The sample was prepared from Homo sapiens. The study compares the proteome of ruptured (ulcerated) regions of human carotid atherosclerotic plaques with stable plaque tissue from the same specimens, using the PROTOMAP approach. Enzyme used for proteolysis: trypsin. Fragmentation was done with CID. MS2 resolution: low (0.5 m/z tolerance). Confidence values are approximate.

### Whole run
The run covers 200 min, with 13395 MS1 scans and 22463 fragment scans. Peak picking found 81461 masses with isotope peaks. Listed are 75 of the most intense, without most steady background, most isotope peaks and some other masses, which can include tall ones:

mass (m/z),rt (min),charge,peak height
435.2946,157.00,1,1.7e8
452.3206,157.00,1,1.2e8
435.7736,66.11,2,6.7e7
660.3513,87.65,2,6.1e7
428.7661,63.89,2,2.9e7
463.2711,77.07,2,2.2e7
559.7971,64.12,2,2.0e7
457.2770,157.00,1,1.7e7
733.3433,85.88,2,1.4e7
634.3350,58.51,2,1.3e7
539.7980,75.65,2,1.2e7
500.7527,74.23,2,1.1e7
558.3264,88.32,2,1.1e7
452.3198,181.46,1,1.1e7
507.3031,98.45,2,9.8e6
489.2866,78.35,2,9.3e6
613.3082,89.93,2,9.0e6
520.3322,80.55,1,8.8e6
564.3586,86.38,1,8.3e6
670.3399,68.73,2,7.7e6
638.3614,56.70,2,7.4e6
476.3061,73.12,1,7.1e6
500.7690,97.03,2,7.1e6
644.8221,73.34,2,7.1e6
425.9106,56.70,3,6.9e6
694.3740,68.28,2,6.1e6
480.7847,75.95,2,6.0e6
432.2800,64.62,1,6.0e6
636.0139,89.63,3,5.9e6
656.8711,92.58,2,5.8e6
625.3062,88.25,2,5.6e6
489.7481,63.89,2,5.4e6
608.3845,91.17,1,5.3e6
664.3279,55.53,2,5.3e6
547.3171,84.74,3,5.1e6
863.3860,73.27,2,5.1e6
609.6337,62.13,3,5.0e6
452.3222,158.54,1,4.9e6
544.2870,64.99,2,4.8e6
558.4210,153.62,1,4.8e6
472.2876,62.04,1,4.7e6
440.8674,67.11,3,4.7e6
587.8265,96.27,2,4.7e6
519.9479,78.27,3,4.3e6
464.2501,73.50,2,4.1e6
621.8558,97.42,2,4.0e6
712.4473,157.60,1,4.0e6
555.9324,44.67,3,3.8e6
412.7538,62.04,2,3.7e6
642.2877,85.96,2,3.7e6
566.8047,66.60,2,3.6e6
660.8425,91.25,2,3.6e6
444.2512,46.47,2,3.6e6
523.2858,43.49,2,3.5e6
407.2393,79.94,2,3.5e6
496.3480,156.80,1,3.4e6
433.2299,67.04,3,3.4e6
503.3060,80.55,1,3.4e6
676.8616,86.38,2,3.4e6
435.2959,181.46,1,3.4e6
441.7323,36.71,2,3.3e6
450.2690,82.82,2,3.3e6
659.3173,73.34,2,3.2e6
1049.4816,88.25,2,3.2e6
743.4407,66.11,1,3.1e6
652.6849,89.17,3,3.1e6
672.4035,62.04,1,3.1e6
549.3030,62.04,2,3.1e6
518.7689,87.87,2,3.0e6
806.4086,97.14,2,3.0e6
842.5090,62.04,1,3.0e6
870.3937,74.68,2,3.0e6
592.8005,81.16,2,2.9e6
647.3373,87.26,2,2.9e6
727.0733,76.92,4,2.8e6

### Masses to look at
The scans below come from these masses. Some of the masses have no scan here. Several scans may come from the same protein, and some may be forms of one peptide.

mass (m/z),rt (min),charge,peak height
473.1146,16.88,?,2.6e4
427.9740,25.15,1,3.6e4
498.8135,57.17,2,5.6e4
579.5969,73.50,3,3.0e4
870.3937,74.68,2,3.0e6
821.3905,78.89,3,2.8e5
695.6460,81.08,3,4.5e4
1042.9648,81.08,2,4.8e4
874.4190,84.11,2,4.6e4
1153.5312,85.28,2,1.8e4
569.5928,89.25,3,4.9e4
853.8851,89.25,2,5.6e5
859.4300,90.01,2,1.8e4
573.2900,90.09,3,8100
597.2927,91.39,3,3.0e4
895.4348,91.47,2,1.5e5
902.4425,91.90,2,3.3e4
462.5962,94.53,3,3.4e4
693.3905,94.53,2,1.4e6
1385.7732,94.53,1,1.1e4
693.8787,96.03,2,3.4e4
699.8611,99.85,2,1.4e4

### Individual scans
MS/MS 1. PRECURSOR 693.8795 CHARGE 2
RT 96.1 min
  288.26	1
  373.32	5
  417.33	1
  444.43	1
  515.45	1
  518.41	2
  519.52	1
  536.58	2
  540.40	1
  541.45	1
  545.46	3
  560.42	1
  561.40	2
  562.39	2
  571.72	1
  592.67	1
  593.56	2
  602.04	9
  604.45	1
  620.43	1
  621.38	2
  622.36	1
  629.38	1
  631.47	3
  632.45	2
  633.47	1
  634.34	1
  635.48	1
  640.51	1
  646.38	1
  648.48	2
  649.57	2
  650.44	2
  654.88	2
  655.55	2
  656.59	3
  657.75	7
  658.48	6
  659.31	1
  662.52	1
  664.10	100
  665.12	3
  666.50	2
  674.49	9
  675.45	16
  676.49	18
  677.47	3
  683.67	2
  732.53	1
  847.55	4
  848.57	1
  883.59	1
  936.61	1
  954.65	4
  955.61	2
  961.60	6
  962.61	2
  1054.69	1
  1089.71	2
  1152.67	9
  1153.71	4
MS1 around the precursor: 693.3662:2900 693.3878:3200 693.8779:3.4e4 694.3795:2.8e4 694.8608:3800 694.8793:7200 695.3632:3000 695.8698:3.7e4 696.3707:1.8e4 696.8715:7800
Rank 1: ALLQNN(+0.98)TLTELR
ID confidence: likely
Runners-up: ALLQN(+0.98)NTLTELR (unlikely)
Positional isomers that this scan does not fully resolve.
Protein: Leiomodin-1 (LMOD1, P29536)
Matched peaks under the best match:
518.41 → y4
545.46 → y9^2
602.04 → y10^2
631.47 → y5
649.57 → y11-H2O^2
658.48 → y11^2
847.55 → y7
848.57 → y7 iso1
961.60 → y8
962.61 → y8 iso1
1089.71 → y9

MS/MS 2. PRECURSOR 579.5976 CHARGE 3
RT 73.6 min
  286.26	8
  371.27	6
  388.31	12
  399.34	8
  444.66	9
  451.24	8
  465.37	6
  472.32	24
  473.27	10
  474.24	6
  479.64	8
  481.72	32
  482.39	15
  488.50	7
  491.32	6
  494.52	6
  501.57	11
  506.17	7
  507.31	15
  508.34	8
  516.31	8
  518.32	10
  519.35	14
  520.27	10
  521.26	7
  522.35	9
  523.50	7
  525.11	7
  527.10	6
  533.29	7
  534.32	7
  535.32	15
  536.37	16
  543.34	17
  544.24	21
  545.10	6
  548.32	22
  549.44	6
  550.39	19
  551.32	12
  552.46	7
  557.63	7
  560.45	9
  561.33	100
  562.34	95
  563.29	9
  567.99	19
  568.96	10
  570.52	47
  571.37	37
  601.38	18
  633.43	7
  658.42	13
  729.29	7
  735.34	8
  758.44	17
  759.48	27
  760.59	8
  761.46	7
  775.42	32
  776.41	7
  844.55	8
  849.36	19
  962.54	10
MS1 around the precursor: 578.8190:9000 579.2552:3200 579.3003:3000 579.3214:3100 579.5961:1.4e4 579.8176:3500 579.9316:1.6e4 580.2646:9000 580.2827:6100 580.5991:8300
Rank 1: LC(+57.02)M(+15.99)GSGLNLC(+57.02)E(+14.02)PNNK
ID confidence: possible
Protein: Serotransferrin (TF, P02787), if the peptide is right
Matched peaks:
388.31 → y6^2
444.66 → y7^2
472.32 → y4
473.27 → y4 iso1
481.72 → b9^2
633.43 → b11^2
735.34 → b7
758.44 → y6-NH3
775.42 → y6
776.41 → y6 iso1
849.36 → b8
962.54 → b9

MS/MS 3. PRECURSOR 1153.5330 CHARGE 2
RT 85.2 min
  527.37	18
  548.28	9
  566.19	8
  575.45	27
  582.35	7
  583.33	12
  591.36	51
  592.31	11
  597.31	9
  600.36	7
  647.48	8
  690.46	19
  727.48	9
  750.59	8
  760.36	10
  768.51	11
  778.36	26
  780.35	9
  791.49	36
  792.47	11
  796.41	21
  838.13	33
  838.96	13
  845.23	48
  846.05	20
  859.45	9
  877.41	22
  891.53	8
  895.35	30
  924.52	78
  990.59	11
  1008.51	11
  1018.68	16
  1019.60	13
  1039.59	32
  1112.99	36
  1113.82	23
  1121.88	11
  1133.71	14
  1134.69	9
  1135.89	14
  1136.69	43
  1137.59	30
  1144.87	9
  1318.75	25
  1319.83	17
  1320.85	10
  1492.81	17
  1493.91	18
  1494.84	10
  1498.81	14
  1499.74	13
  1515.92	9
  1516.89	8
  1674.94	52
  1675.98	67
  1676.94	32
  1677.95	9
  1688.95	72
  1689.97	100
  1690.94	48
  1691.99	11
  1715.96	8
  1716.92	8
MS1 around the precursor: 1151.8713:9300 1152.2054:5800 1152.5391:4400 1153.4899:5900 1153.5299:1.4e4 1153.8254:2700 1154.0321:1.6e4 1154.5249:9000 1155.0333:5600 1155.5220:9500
Rank 1: QEC(+57.02)SIPVC(+71.04)GQDQVTVAM(+15.99)TPR
ID confidence: unlikely
Protein: Prothrombin (F2, P00734), if the peptide is right
Matched peaks:
591.36 → y5
592.31 → y5 iso1
600.36 → b5-H2O
690.46 → y6
791.49 → y7
792.47 → y7 iso1
796.41 → b7-H2O
845.23 → y15^2
1018.68 → y9
1019.60 → y9 iso1
1133.71 → y10
1134.69 → y10 iso1
1144.87 → prec-H2O^2
1318.75 → y12
1319.83 → y12 iso1
1492.81 → y13
1493.91 → y13 iso1
1498.81 → b13-NH3
1499.74 → b13-NH3 iso1
1688.95 → y15
1715.96 → b15
1716.92 → b15 iso1

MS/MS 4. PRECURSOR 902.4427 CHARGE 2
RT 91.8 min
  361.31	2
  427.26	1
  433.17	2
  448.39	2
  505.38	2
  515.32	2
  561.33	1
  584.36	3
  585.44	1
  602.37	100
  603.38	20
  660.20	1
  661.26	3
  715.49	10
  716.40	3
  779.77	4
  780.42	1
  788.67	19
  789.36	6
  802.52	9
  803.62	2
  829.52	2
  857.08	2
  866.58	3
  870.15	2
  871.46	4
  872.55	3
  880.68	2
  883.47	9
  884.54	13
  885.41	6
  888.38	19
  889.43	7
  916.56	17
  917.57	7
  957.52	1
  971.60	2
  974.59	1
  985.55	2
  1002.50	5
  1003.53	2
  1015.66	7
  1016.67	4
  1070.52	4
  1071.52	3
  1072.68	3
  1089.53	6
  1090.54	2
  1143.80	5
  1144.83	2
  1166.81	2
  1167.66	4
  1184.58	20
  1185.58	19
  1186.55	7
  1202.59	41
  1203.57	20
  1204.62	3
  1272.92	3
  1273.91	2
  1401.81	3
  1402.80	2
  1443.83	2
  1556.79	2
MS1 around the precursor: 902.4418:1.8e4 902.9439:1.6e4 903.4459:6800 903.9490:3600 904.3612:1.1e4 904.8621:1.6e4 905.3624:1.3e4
Rank 1: no confident match

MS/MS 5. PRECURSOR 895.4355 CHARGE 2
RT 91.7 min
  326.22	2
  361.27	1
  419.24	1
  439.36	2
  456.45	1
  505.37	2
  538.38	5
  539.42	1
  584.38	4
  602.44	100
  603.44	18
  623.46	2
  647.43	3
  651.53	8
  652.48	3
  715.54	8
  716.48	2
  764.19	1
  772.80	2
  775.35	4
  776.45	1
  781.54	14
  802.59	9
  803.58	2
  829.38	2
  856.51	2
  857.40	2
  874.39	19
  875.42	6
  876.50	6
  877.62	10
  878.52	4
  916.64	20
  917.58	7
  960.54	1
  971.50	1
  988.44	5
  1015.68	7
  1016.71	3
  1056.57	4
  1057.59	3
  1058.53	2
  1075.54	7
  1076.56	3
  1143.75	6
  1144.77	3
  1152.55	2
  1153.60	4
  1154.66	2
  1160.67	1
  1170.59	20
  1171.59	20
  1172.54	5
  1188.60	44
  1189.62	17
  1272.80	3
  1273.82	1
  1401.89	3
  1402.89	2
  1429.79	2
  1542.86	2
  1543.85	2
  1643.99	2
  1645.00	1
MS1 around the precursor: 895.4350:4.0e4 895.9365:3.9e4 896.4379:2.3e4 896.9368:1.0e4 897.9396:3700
Rank 1: DIC(+57.02)EEQVNSLPGSITK
ID confidence: confident
Protein: Complement C3 (C3, P01024)
Matched peaks:
505.37 → y5
584.38 → y6-H2O
602.44 → y6
603.44 → y6 iso1
647.43 → b5
715.54 → y7
716.48 → y7 iso1
775.35 → b6
776.45 → b6 iso1
781.54 → y14^2
802.59 → y8
803.58 → y8 iso1
856.51 → b7-H2O
874.39 → b7
875.42 → b7 iso1
916.64 → y9
917.58 → y9 iso1
971.50 → b8-NH3
988.44 → b8
1015.68 → y10
1016.71 → y10 iso1
1075.54 → b9
1076.56 → b9 iso1
1143.75 → y11
1144.77 → y11 iso1
1170.59 → b10-H2O
1171.59 → b10-NH3
1172.54 → b10-NH3 iso1
1188.60 → b10
1189.62 → b10 iso1
1272.80 → y12
1273.82 → y12 iso1
1401.89 → y13
1402.89 → y13 iso1

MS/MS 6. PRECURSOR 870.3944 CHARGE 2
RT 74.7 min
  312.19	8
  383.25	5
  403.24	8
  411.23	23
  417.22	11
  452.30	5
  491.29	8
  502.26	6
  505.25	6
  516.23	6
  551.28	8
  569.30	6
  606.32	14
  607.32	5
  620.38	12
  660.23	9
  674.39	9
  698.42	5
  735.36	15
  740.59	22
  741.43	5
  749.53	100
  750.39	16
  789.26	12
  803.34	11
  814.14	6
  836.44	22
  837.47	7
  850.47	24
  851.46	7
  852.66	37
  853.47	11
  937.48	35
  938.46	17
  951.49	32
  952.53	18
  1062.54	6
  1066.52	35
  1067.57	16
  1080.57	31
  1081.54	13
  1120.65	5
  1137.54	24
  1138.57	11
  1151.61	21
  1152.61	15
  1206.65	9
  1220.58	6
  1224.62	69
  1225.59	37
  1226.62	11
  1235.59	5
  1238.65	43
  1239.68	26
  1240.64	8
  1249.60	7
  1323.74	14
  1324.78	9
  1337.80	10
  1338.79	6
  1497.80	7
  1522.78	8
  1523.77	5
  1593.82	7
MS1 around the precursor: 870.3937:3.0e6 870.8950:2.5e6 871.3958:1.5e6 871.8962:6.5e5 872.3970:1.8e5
Rank 1: no reliable match

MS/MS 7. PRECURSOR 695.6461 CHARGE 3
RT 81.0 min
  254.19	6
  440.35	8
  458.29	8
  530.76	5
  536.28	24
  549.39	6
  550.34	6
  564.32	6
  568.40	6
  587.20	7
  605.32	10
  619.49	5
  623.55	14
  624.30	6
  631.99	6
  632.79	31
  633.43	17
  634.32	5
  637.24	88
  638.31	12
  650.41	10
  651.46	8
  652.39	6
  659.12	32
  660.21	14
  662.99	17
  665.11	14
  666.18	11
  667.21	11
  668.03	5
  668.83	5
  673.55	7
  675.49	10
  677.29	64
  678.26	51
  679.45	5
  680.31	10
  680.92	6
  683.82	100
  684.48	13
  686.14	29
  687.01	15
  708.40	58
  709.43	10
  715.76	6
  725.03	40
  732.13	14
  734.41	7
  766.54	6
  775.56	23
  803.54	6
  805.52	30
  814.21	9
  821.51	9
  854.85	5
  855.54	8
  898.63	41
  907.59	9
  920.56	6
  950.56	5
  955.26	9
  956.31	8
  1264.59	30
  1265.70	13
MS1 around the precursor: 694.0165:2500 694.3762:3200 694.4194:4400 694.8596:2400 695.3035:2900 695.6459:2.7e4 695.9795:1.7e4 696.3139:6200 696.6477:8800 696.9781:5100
Rank 1: GTLSVM(+15.99)EDSAQEIATC(+57.02)NSR
ID confidence: confident
Protein: Basal cell adhesion molecule (BCAM, P50895)
Matched peaks:
254.19 → b3-H2O
440.35 → b5-H2O
458.29 → b5
530.76 → y9-H2O^2
536.28 → y4
568.40 → b11^2
605.32 → b6
632.79 → b12^2
637.24 → y5
638.31 → y5 iso1
680.31 → b13-H2O^2
708.40 → y6
709.43 → y6 iso1
725.03 → b14^2
734.41 → b7
766.54 → b15-H2O^2
775.56 → b15^2
803.54 → y7-H2O
805.52 → y14-H2O^2
814.21 → y14^2
821.51 → y7
898.63 → y16-H2O^2
907.59 → y16^2
950.56 → y8
1264.59 → b12
1265.70 → b12 iso1

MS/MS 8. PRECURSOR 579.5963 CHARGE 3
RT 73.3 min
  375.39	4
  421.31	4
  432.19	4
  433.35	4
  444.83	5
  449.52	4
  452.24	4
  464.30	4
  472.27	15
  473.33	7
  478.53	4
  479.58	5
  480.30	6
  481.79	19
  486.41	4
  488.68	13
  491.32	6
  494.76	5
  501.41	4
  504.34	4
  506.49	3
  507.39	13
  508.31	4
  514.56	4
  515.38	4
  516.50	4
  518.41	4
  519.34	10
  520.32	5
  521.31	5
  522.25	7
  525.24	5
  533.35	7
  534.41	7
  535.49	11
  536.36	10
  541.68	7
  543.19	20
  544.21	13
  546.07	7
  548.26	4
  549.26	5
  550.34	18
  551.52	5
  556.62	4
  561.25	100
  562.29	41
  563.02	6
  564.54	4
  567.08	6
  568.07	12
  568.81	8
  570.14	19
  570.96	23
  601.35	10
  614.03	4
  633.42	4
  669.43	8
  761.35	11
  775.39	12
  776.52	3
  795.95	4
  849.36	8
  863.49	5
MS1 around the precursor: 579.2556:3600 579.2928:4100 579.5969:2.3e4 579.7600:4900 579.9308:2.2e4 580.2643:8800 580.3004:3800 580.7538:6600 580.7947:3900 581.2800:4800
Rank 1: no confident match

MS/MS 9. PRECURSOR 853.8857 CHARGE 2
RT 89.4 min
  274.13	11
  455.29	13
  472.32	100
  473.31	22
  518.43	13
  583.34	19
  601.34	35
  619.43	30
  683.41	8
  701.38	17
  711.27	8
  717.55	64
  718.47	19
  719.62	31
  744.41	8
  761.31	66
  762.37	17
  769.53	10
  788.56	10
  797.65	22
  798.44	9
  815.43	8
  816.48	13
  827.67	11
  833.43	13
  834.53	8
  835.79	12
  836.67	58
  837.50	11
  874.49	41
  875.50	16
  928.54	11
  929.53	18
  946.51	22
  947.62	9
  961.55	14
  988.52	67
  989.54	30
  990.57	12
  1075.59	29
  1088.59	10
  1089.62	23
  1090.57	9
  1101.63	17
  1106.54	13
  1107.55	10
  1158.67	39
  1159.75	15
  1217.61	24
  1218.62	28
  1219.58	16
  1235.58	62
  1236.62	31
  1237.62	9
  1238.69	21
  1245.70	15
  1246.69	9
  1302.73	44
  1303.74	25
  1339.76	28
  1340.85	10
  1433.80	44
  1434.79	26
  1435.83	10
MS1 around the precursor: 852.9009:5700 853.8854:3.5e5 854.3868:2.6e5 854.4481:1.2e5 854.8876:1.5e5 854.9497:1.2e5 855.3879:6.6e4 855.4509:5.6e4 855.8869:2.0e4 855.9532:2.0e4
Rank 1: LC(+57.02)MGSGLNLC(+57.02)EPNNK
ID confidence: confident
Protein: Serotransferrin (TF, P02787)
Matched peaks:
274.13 → b2
455.29 → y4-NH3
472.32 → y4
473.31 → y4 iso1
583.34 → y5-H2O
601.34 → y5
701.38 → b7-H2O
717.55 → y13^2
744.41 → y6-NH3
761.31 → y6
762.37 → y6 iso1
797.65 → y14^2
815.43 → b8-H2O
816.48 → b8-NH3
833.43 → b8
834.53 → b8 iso1
874.49 → y7
875.50 → y7 iso1
928.54 → b9-H2O
929.53 → b9-NH3
946.51 → b9
947.62 → b9 iso1
988.52 → y8
989.54 → y8 iso1
1088.59 → b10-H2O
1101.63 → y9
1106.54 → b10
1107.55 → b10 iso1
1158.67 → y10
1159.75 → y10 iso1
1217.61 → b11-H2O
1218.62 → b11-NH3
1219.58 → b11-NH3 iso1
1235.58 → b11
1236.62 → b11 iso1
1245.70 → y11
1246.69 → y11 iso1
1302.73 → y12
1303.74 → y12 iso1
1433.80 → y13
1434.79 → y13 iso1

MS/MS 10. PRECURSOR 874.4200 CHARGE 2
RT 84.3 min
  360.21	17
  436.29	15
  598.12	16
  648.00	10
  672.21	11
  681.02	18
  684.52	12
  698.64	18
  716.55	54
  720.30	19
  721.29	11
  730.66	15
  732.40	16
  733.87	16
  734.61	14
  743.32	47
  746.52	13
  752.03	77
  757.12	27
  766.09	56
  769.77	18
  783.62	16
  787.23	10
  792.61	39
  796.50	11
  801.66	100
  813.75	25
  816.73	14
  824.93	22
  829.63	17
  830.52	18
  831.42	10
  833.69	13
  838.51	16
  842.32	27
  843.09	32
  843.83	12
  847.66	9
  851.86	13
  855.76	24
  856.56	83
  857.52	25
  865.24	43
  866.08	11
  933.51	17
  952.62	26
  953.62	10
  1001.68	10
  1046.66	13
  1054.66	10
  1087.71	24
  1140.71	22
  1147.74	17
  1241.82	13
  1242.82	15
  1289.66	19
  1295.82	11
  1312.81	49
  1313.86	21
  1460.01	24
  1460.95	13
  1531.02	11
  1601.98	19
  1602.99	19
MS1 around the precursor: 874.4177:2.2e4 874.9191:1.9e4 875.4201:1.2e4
Rank 1: VPFDAATLHTSTAM(+15.99)AAQ
ID confidence: confident
Protein: Gelsolin (GSN, P06396)
Matched peaks:
436.29 → y4
684.52 → b7-H2O
730.66 → b14^2
766.09 → b15^2
796.50 → y8
801.66 → b16^2
824.93 → y16^2
865.24 → prec-H2O^2
933.51 → y9
952.62 → b9
953.62 → b9 iso1
1046.66 → y10
1140.71 → b11
1147.74 → y11
1241.82 → b12
1289.66 → y13
1312.81 → b13
1313.86 → b13 iso1
1460.01 → b14
1460.95 → b14 iso1
1531.02 → b15
1601.98 → b16
1602.99 → b16 iso1

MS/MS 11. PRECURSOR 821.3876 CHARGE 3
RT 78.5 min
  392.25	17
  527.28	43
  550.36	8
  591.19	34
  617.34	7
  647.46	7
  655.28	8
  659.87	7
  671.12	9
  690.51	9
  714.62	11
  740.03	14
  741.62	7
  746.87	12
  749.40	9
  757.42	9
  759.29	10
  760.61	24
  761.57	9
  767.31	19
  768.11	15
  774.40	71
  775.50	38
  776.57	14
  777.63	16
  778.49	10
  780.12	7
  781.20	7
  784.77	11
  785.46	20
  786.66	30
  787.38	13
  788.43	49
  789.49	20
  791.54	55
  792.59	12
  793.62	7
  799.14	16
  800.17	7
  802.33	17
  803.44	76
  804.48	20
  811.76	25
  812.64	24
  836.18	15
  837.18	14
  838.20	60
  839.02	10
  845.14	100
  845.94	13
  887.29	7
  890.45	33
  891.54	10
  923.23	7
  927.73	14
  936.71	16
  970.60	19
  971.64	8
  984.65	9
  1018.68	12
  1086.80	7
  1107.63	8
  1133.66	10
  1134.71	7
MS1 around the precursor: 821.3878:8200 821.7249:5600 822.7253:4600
Rank 1: RQE(+14.02)C(+57.02)SIPVC(+57.02)GQDQVTVAM(+15.99)TPR
ID confidence: possible
Runners-up: R(+14.02)QEC(+57.02)SIPVC(+57.02)GQDQVTVAM(+15.99)TPR (unlikely); RQE(+14.02)C(+57.02)SIPVC(+57.02)GQDQVTVAMTP(+15.99)R (unlikely)
Positional isomers that this scan does not fully resolve.
Protein: Prothrombin (F2, P00734), if the peptide is right
Matched peaks under the best match:
591.19 → y5
659.87 → y12^2
690.51 → y6
740.03 → y13^2
774.40 → y7-NH3
775.50 → y7-NH3 iso1
788.43 → b6
791.54 → y7
792.59 → y7 iso1
838.20 → y15^2
887.29 → b15^2
890.45 → y8
891.54 → y8 iso1
936.71 → b16^2
984.65 → b8
1018.68 → y9
1133.66 → y10
1134.71 → y10 iso1

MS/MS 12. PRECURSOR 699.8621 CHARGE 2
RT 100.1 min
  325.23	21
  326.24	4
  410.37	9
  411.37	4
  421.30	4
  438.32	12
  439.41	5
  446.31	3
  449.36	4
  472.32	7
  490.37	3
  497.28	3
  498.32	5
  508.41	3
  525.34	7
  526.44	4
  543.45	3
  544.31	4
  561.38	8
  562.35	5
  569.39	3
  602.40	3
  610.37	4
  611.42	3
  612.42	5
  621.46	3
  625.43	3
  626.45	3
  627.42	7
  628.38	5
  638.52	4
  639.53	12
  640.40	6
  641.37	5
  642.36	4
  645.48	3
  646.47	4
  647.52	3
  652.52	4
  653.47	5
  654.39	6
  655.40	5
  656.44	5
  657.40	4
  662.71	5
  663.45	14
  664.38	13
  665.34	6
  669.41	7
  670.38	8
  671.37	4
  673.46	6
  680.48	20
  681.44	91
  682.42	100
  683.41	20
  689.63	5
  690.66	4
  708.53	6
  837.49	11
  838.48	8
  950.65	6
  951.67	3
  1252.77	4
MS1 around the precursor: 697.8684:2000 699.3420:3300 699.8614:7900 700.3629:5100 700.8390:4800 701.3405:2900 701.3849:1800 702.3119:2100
Rank 1: FTEALEFN(+0.98)TVVK
ID confidence: probable
Protein: Leiomodin-1 (LMOD1, P29536)
Matched peaks:
410.37 → y7-H2O^2
421.30 → a4
446.31 → y4
449.36 → b4
543.45 → y5-H2O
561.38 → y5
626.45 → y11^2
663.45 → a6
673.46 → b6-H2O
708.53 → y6
837.49 → y7
838.48 → b7
950.65 → y8
951.67 → y8 iso1
1252.77 → b11

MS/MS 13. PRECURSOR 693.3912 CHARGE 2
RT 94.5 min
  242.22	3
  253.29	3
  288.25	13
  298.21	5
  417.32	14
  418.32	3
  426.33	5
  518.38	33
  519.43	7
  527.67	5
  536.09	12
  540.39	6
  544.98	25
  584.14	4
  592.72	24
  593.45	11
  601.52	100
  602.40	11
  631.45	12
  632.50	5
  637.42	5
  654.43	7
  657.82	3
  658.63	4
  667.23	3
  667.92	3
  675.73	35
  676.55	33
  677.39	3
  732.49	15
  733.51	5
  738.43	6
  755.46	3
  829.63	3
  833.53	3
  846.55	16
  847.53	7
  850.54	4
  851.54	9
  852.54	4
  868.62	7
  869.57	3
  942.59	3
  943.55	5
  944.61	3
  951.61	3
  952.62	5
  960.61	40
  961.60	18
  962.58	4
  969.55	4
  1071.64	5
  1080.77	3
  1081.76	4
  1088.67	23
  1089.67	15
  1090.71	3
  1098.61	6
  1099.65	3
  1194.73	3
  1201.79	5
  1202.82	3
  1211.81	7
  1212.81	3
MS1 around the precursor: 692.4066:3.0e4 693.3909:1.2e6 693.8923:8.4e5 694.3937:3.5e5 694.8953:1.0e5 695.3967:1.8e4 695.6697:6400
Rank 1: ALLQNNTLTELR
ID confidence: confident
Protein: Leiomodin-1 (LMOD1, P29536)
Matched peaks:
288.25 → y2
298.21 → b3
417.32 → y3
418.32 → y3 iso1
426.33 → b4
518.38 → y4
519.43 → y4 iso1
536.09 → y9-H2O^2
540.39 → b5
544.98 → y9^2
601.52 → y10^2
631.45 → y5
632.50 → y5 iso1
637.42 → b6-NH3
654.43 → b6
732.49 → y6
733.51 → y6 iso1
738.43 → b7-NH3
755.46 → b7
846.55 → y7
847.53 → y7 iso1
850.54 → b8-H2O
851.54 → b8-NH3
852.54 → b8-NH3 iso1
868.62 → b8
869.57 → b8 iso1
942.59 → y8-H2O
943.55 → y8-NH3
944.61 → y8-NH3 iso1
951.61 → b9-H2O
952.62 → b9-NH3
960.61 → y8
961.60 → y8 iso1
969.55 → b9
1071.64 → y9-NH3
1088.67 → y9
1089.67 → y9 iso1
1098.61 → b10
1099.65 → b10 iso1
1194.73 → b11-NH3
1201.79 → y10
1202.82 → y10 iso1
1211.81 → b11
1212.81 → b11 iso1

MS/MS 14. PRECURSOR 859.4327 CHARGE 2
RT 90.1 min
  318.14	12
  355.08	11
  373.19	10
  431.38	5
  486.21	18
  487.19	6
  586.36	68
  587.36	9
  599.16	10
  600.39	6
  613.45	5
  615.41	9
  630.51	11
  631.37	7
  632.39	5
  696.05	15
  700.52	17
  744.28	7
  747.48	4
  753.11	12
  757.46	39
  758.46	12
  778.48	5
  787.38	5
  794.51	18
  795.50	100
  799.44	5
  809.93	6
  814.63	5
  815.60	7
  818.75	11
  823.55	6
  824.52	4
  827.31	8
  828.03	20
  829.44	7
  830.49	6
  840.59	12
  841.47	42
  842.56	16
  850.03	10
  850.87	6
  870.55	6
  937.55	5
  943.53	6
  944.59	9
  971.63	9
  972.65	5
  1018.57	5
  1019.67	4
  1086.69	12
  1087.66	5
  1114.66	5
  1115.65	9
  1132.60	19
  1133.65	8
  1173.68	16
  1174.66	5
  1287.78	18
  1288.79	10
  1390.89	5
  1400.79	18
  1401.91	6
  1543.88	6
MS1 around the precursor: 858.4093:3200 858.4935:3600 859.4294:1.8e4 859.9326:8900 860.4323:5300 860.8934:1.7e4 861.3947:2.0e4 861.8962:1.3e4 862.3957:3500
Rank 1: M(+15.99)GILNSDTLGNPTNVR
ID confidence: confident
Protein: Rho GTPase-activating protein 24 (ARHGAP24, Q8N264)
Matched peaks:
318.14 → b3
431.38 → b4
486.21 → y9^2
586.36 → y5
587.36 → y5 iso1
615.41 → b6-NH3
632.39 → b6
700.52 → y6
747.48 → b7
757.46 → y7
758.46 → y7 iso1
870.55 → y8
943.53 → b9-H2O
944.59 → b9-NH3
971.63 → y9
972.65 → y9 iso1
1018.57 → b10
1019.67 → b10 iso1
1086.69 → y10
1087.66 → y10 iso1
1114.66 → b11-H2O
1115.65 → b11-NH3
1132.60 → b11
1133.65 → b11 iso1
1173.68 → y11
1174.66 → y11 iso1
1287.78 → y12
1288.79 → y12 iso1
1400.79 → y13
1401.91 → y13 iso1
1543.88 → b15

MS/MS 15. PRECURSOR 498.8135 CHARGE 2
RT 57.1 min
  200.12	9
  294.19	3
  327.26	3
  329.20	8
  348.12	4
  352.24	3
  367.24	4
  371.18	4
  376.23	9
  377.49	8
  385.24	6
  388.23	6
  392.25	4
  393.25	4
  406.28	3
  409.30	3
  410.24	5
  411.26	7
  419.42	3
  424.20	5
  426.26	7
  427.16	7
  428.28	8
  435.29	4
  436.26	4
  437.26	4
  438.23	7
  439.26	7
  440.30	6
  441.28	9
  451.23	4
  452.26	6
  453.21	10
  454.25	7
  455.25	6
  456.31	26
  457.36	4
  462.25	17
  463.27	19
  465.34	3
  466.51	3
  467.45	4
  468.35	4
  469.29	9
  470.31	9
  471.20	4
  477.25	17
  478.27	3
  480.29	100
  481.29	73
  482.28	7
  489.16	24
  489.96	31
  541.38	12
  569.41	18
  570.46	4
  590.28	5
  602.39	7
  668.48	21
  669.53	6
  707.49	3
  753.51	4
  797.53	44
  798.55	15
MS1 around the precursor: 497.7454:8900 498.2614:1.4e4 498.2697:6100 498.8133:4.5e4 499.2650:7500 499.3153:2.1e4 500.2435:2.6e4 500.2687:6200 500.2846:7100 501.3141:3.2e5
Rank 1: AKEVLPAIR
ID confidence: confident
Protein: Sulfhydryl oxidase 1 (QSOX1, O00391)
Matched peaks:
200.12 → b2
329.20 → b3
410.24 → b4-H2O
411.26 → b4-NH3
428.28 → b4
456.31 → y4
457.36 → y4 iso1
463.27 → y8^2
489.96 → prec-H2O^2
541.38 → b5
569.41 → y5
570.46 → y5 iso1
668.48 → y6
669.53 → y6 iso1
797.53 → y7
798.55 → y7 iso1

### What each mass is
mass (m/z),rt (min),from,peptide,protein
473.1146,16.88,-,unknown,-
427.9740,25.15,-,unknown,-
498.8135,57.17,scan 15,AKEVLPAIR,QSOX1
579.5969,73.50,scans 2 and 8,LC(+57.02)M(+15.99)GSGLNLC(+57.02)E(+14.02)PNNK (only a guess),"TF, if the peptide is right"
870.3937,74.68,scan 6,unknown,-
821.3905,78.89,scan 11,RQE(+14.02)C(+57.02)SIPVC(+57.02)GQDQVTVAM(+15.99)TPR (only a guess),"F2, if the peptide is right"
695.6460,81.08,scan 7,GTLSVM(+15.99)EDSAQEIATC(+57.02)NSR,BCAM
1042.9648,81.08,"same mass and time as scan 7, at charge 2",GTLSVM(+15.99)EDSAQEIATC(+57.02)NSR,BCAM
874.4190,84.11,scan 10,VPFDAATLHTSTAM(+15.99)AAQ,GSN
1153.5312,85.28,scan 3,QEC(+57.02)SIPVC(+71.04)GQDQVTVAM(+15.99)TPR (only a guess),"F2, if the peptide is right"
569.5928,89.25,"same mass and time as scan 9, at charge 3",LC(+57.02)MGSGLNLC(+57.02)EPNNK,TF
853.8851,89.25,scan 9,LC(+57.02)MGSGLNLC(+57.02)EPNNK,TF
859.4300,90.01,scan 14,M(+15.99)GILNSDTLGNPTNVR,ARHGAP24
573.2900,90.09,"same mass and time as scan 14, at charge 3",M(+15.99)GILNSDTLGNPTNVR,ARHGAP24
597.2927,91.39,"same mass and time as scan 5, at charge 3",DIC(+57.02)EEQVNSLPGSITK,C3
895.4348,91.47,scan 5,DIC(+57.02)EEQVNSLPGSITK,C3
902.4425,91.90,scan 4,unknown,-
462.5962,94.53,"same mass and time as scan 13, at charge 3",ALLQNNTLTELR,LMOD1
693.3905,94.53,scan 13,ALLQNNTLTELR,LMOD1
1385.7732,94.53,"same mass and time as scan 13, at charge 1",ALLQNNTLTELR,LMOD1
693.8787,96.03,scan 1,ALLQNN(+0.98)TLTELR (site uncertain),LMOD1
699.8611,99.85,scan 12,FTEALEFN(+0.98)TVVK,LMOD1

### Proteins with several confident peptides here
- Scans 1, 12 and 13: 2 peptides of Leiomodin-1 (LMOD1, P29536). These scans cover residues 351-362 and 410-421 of its 600 residues.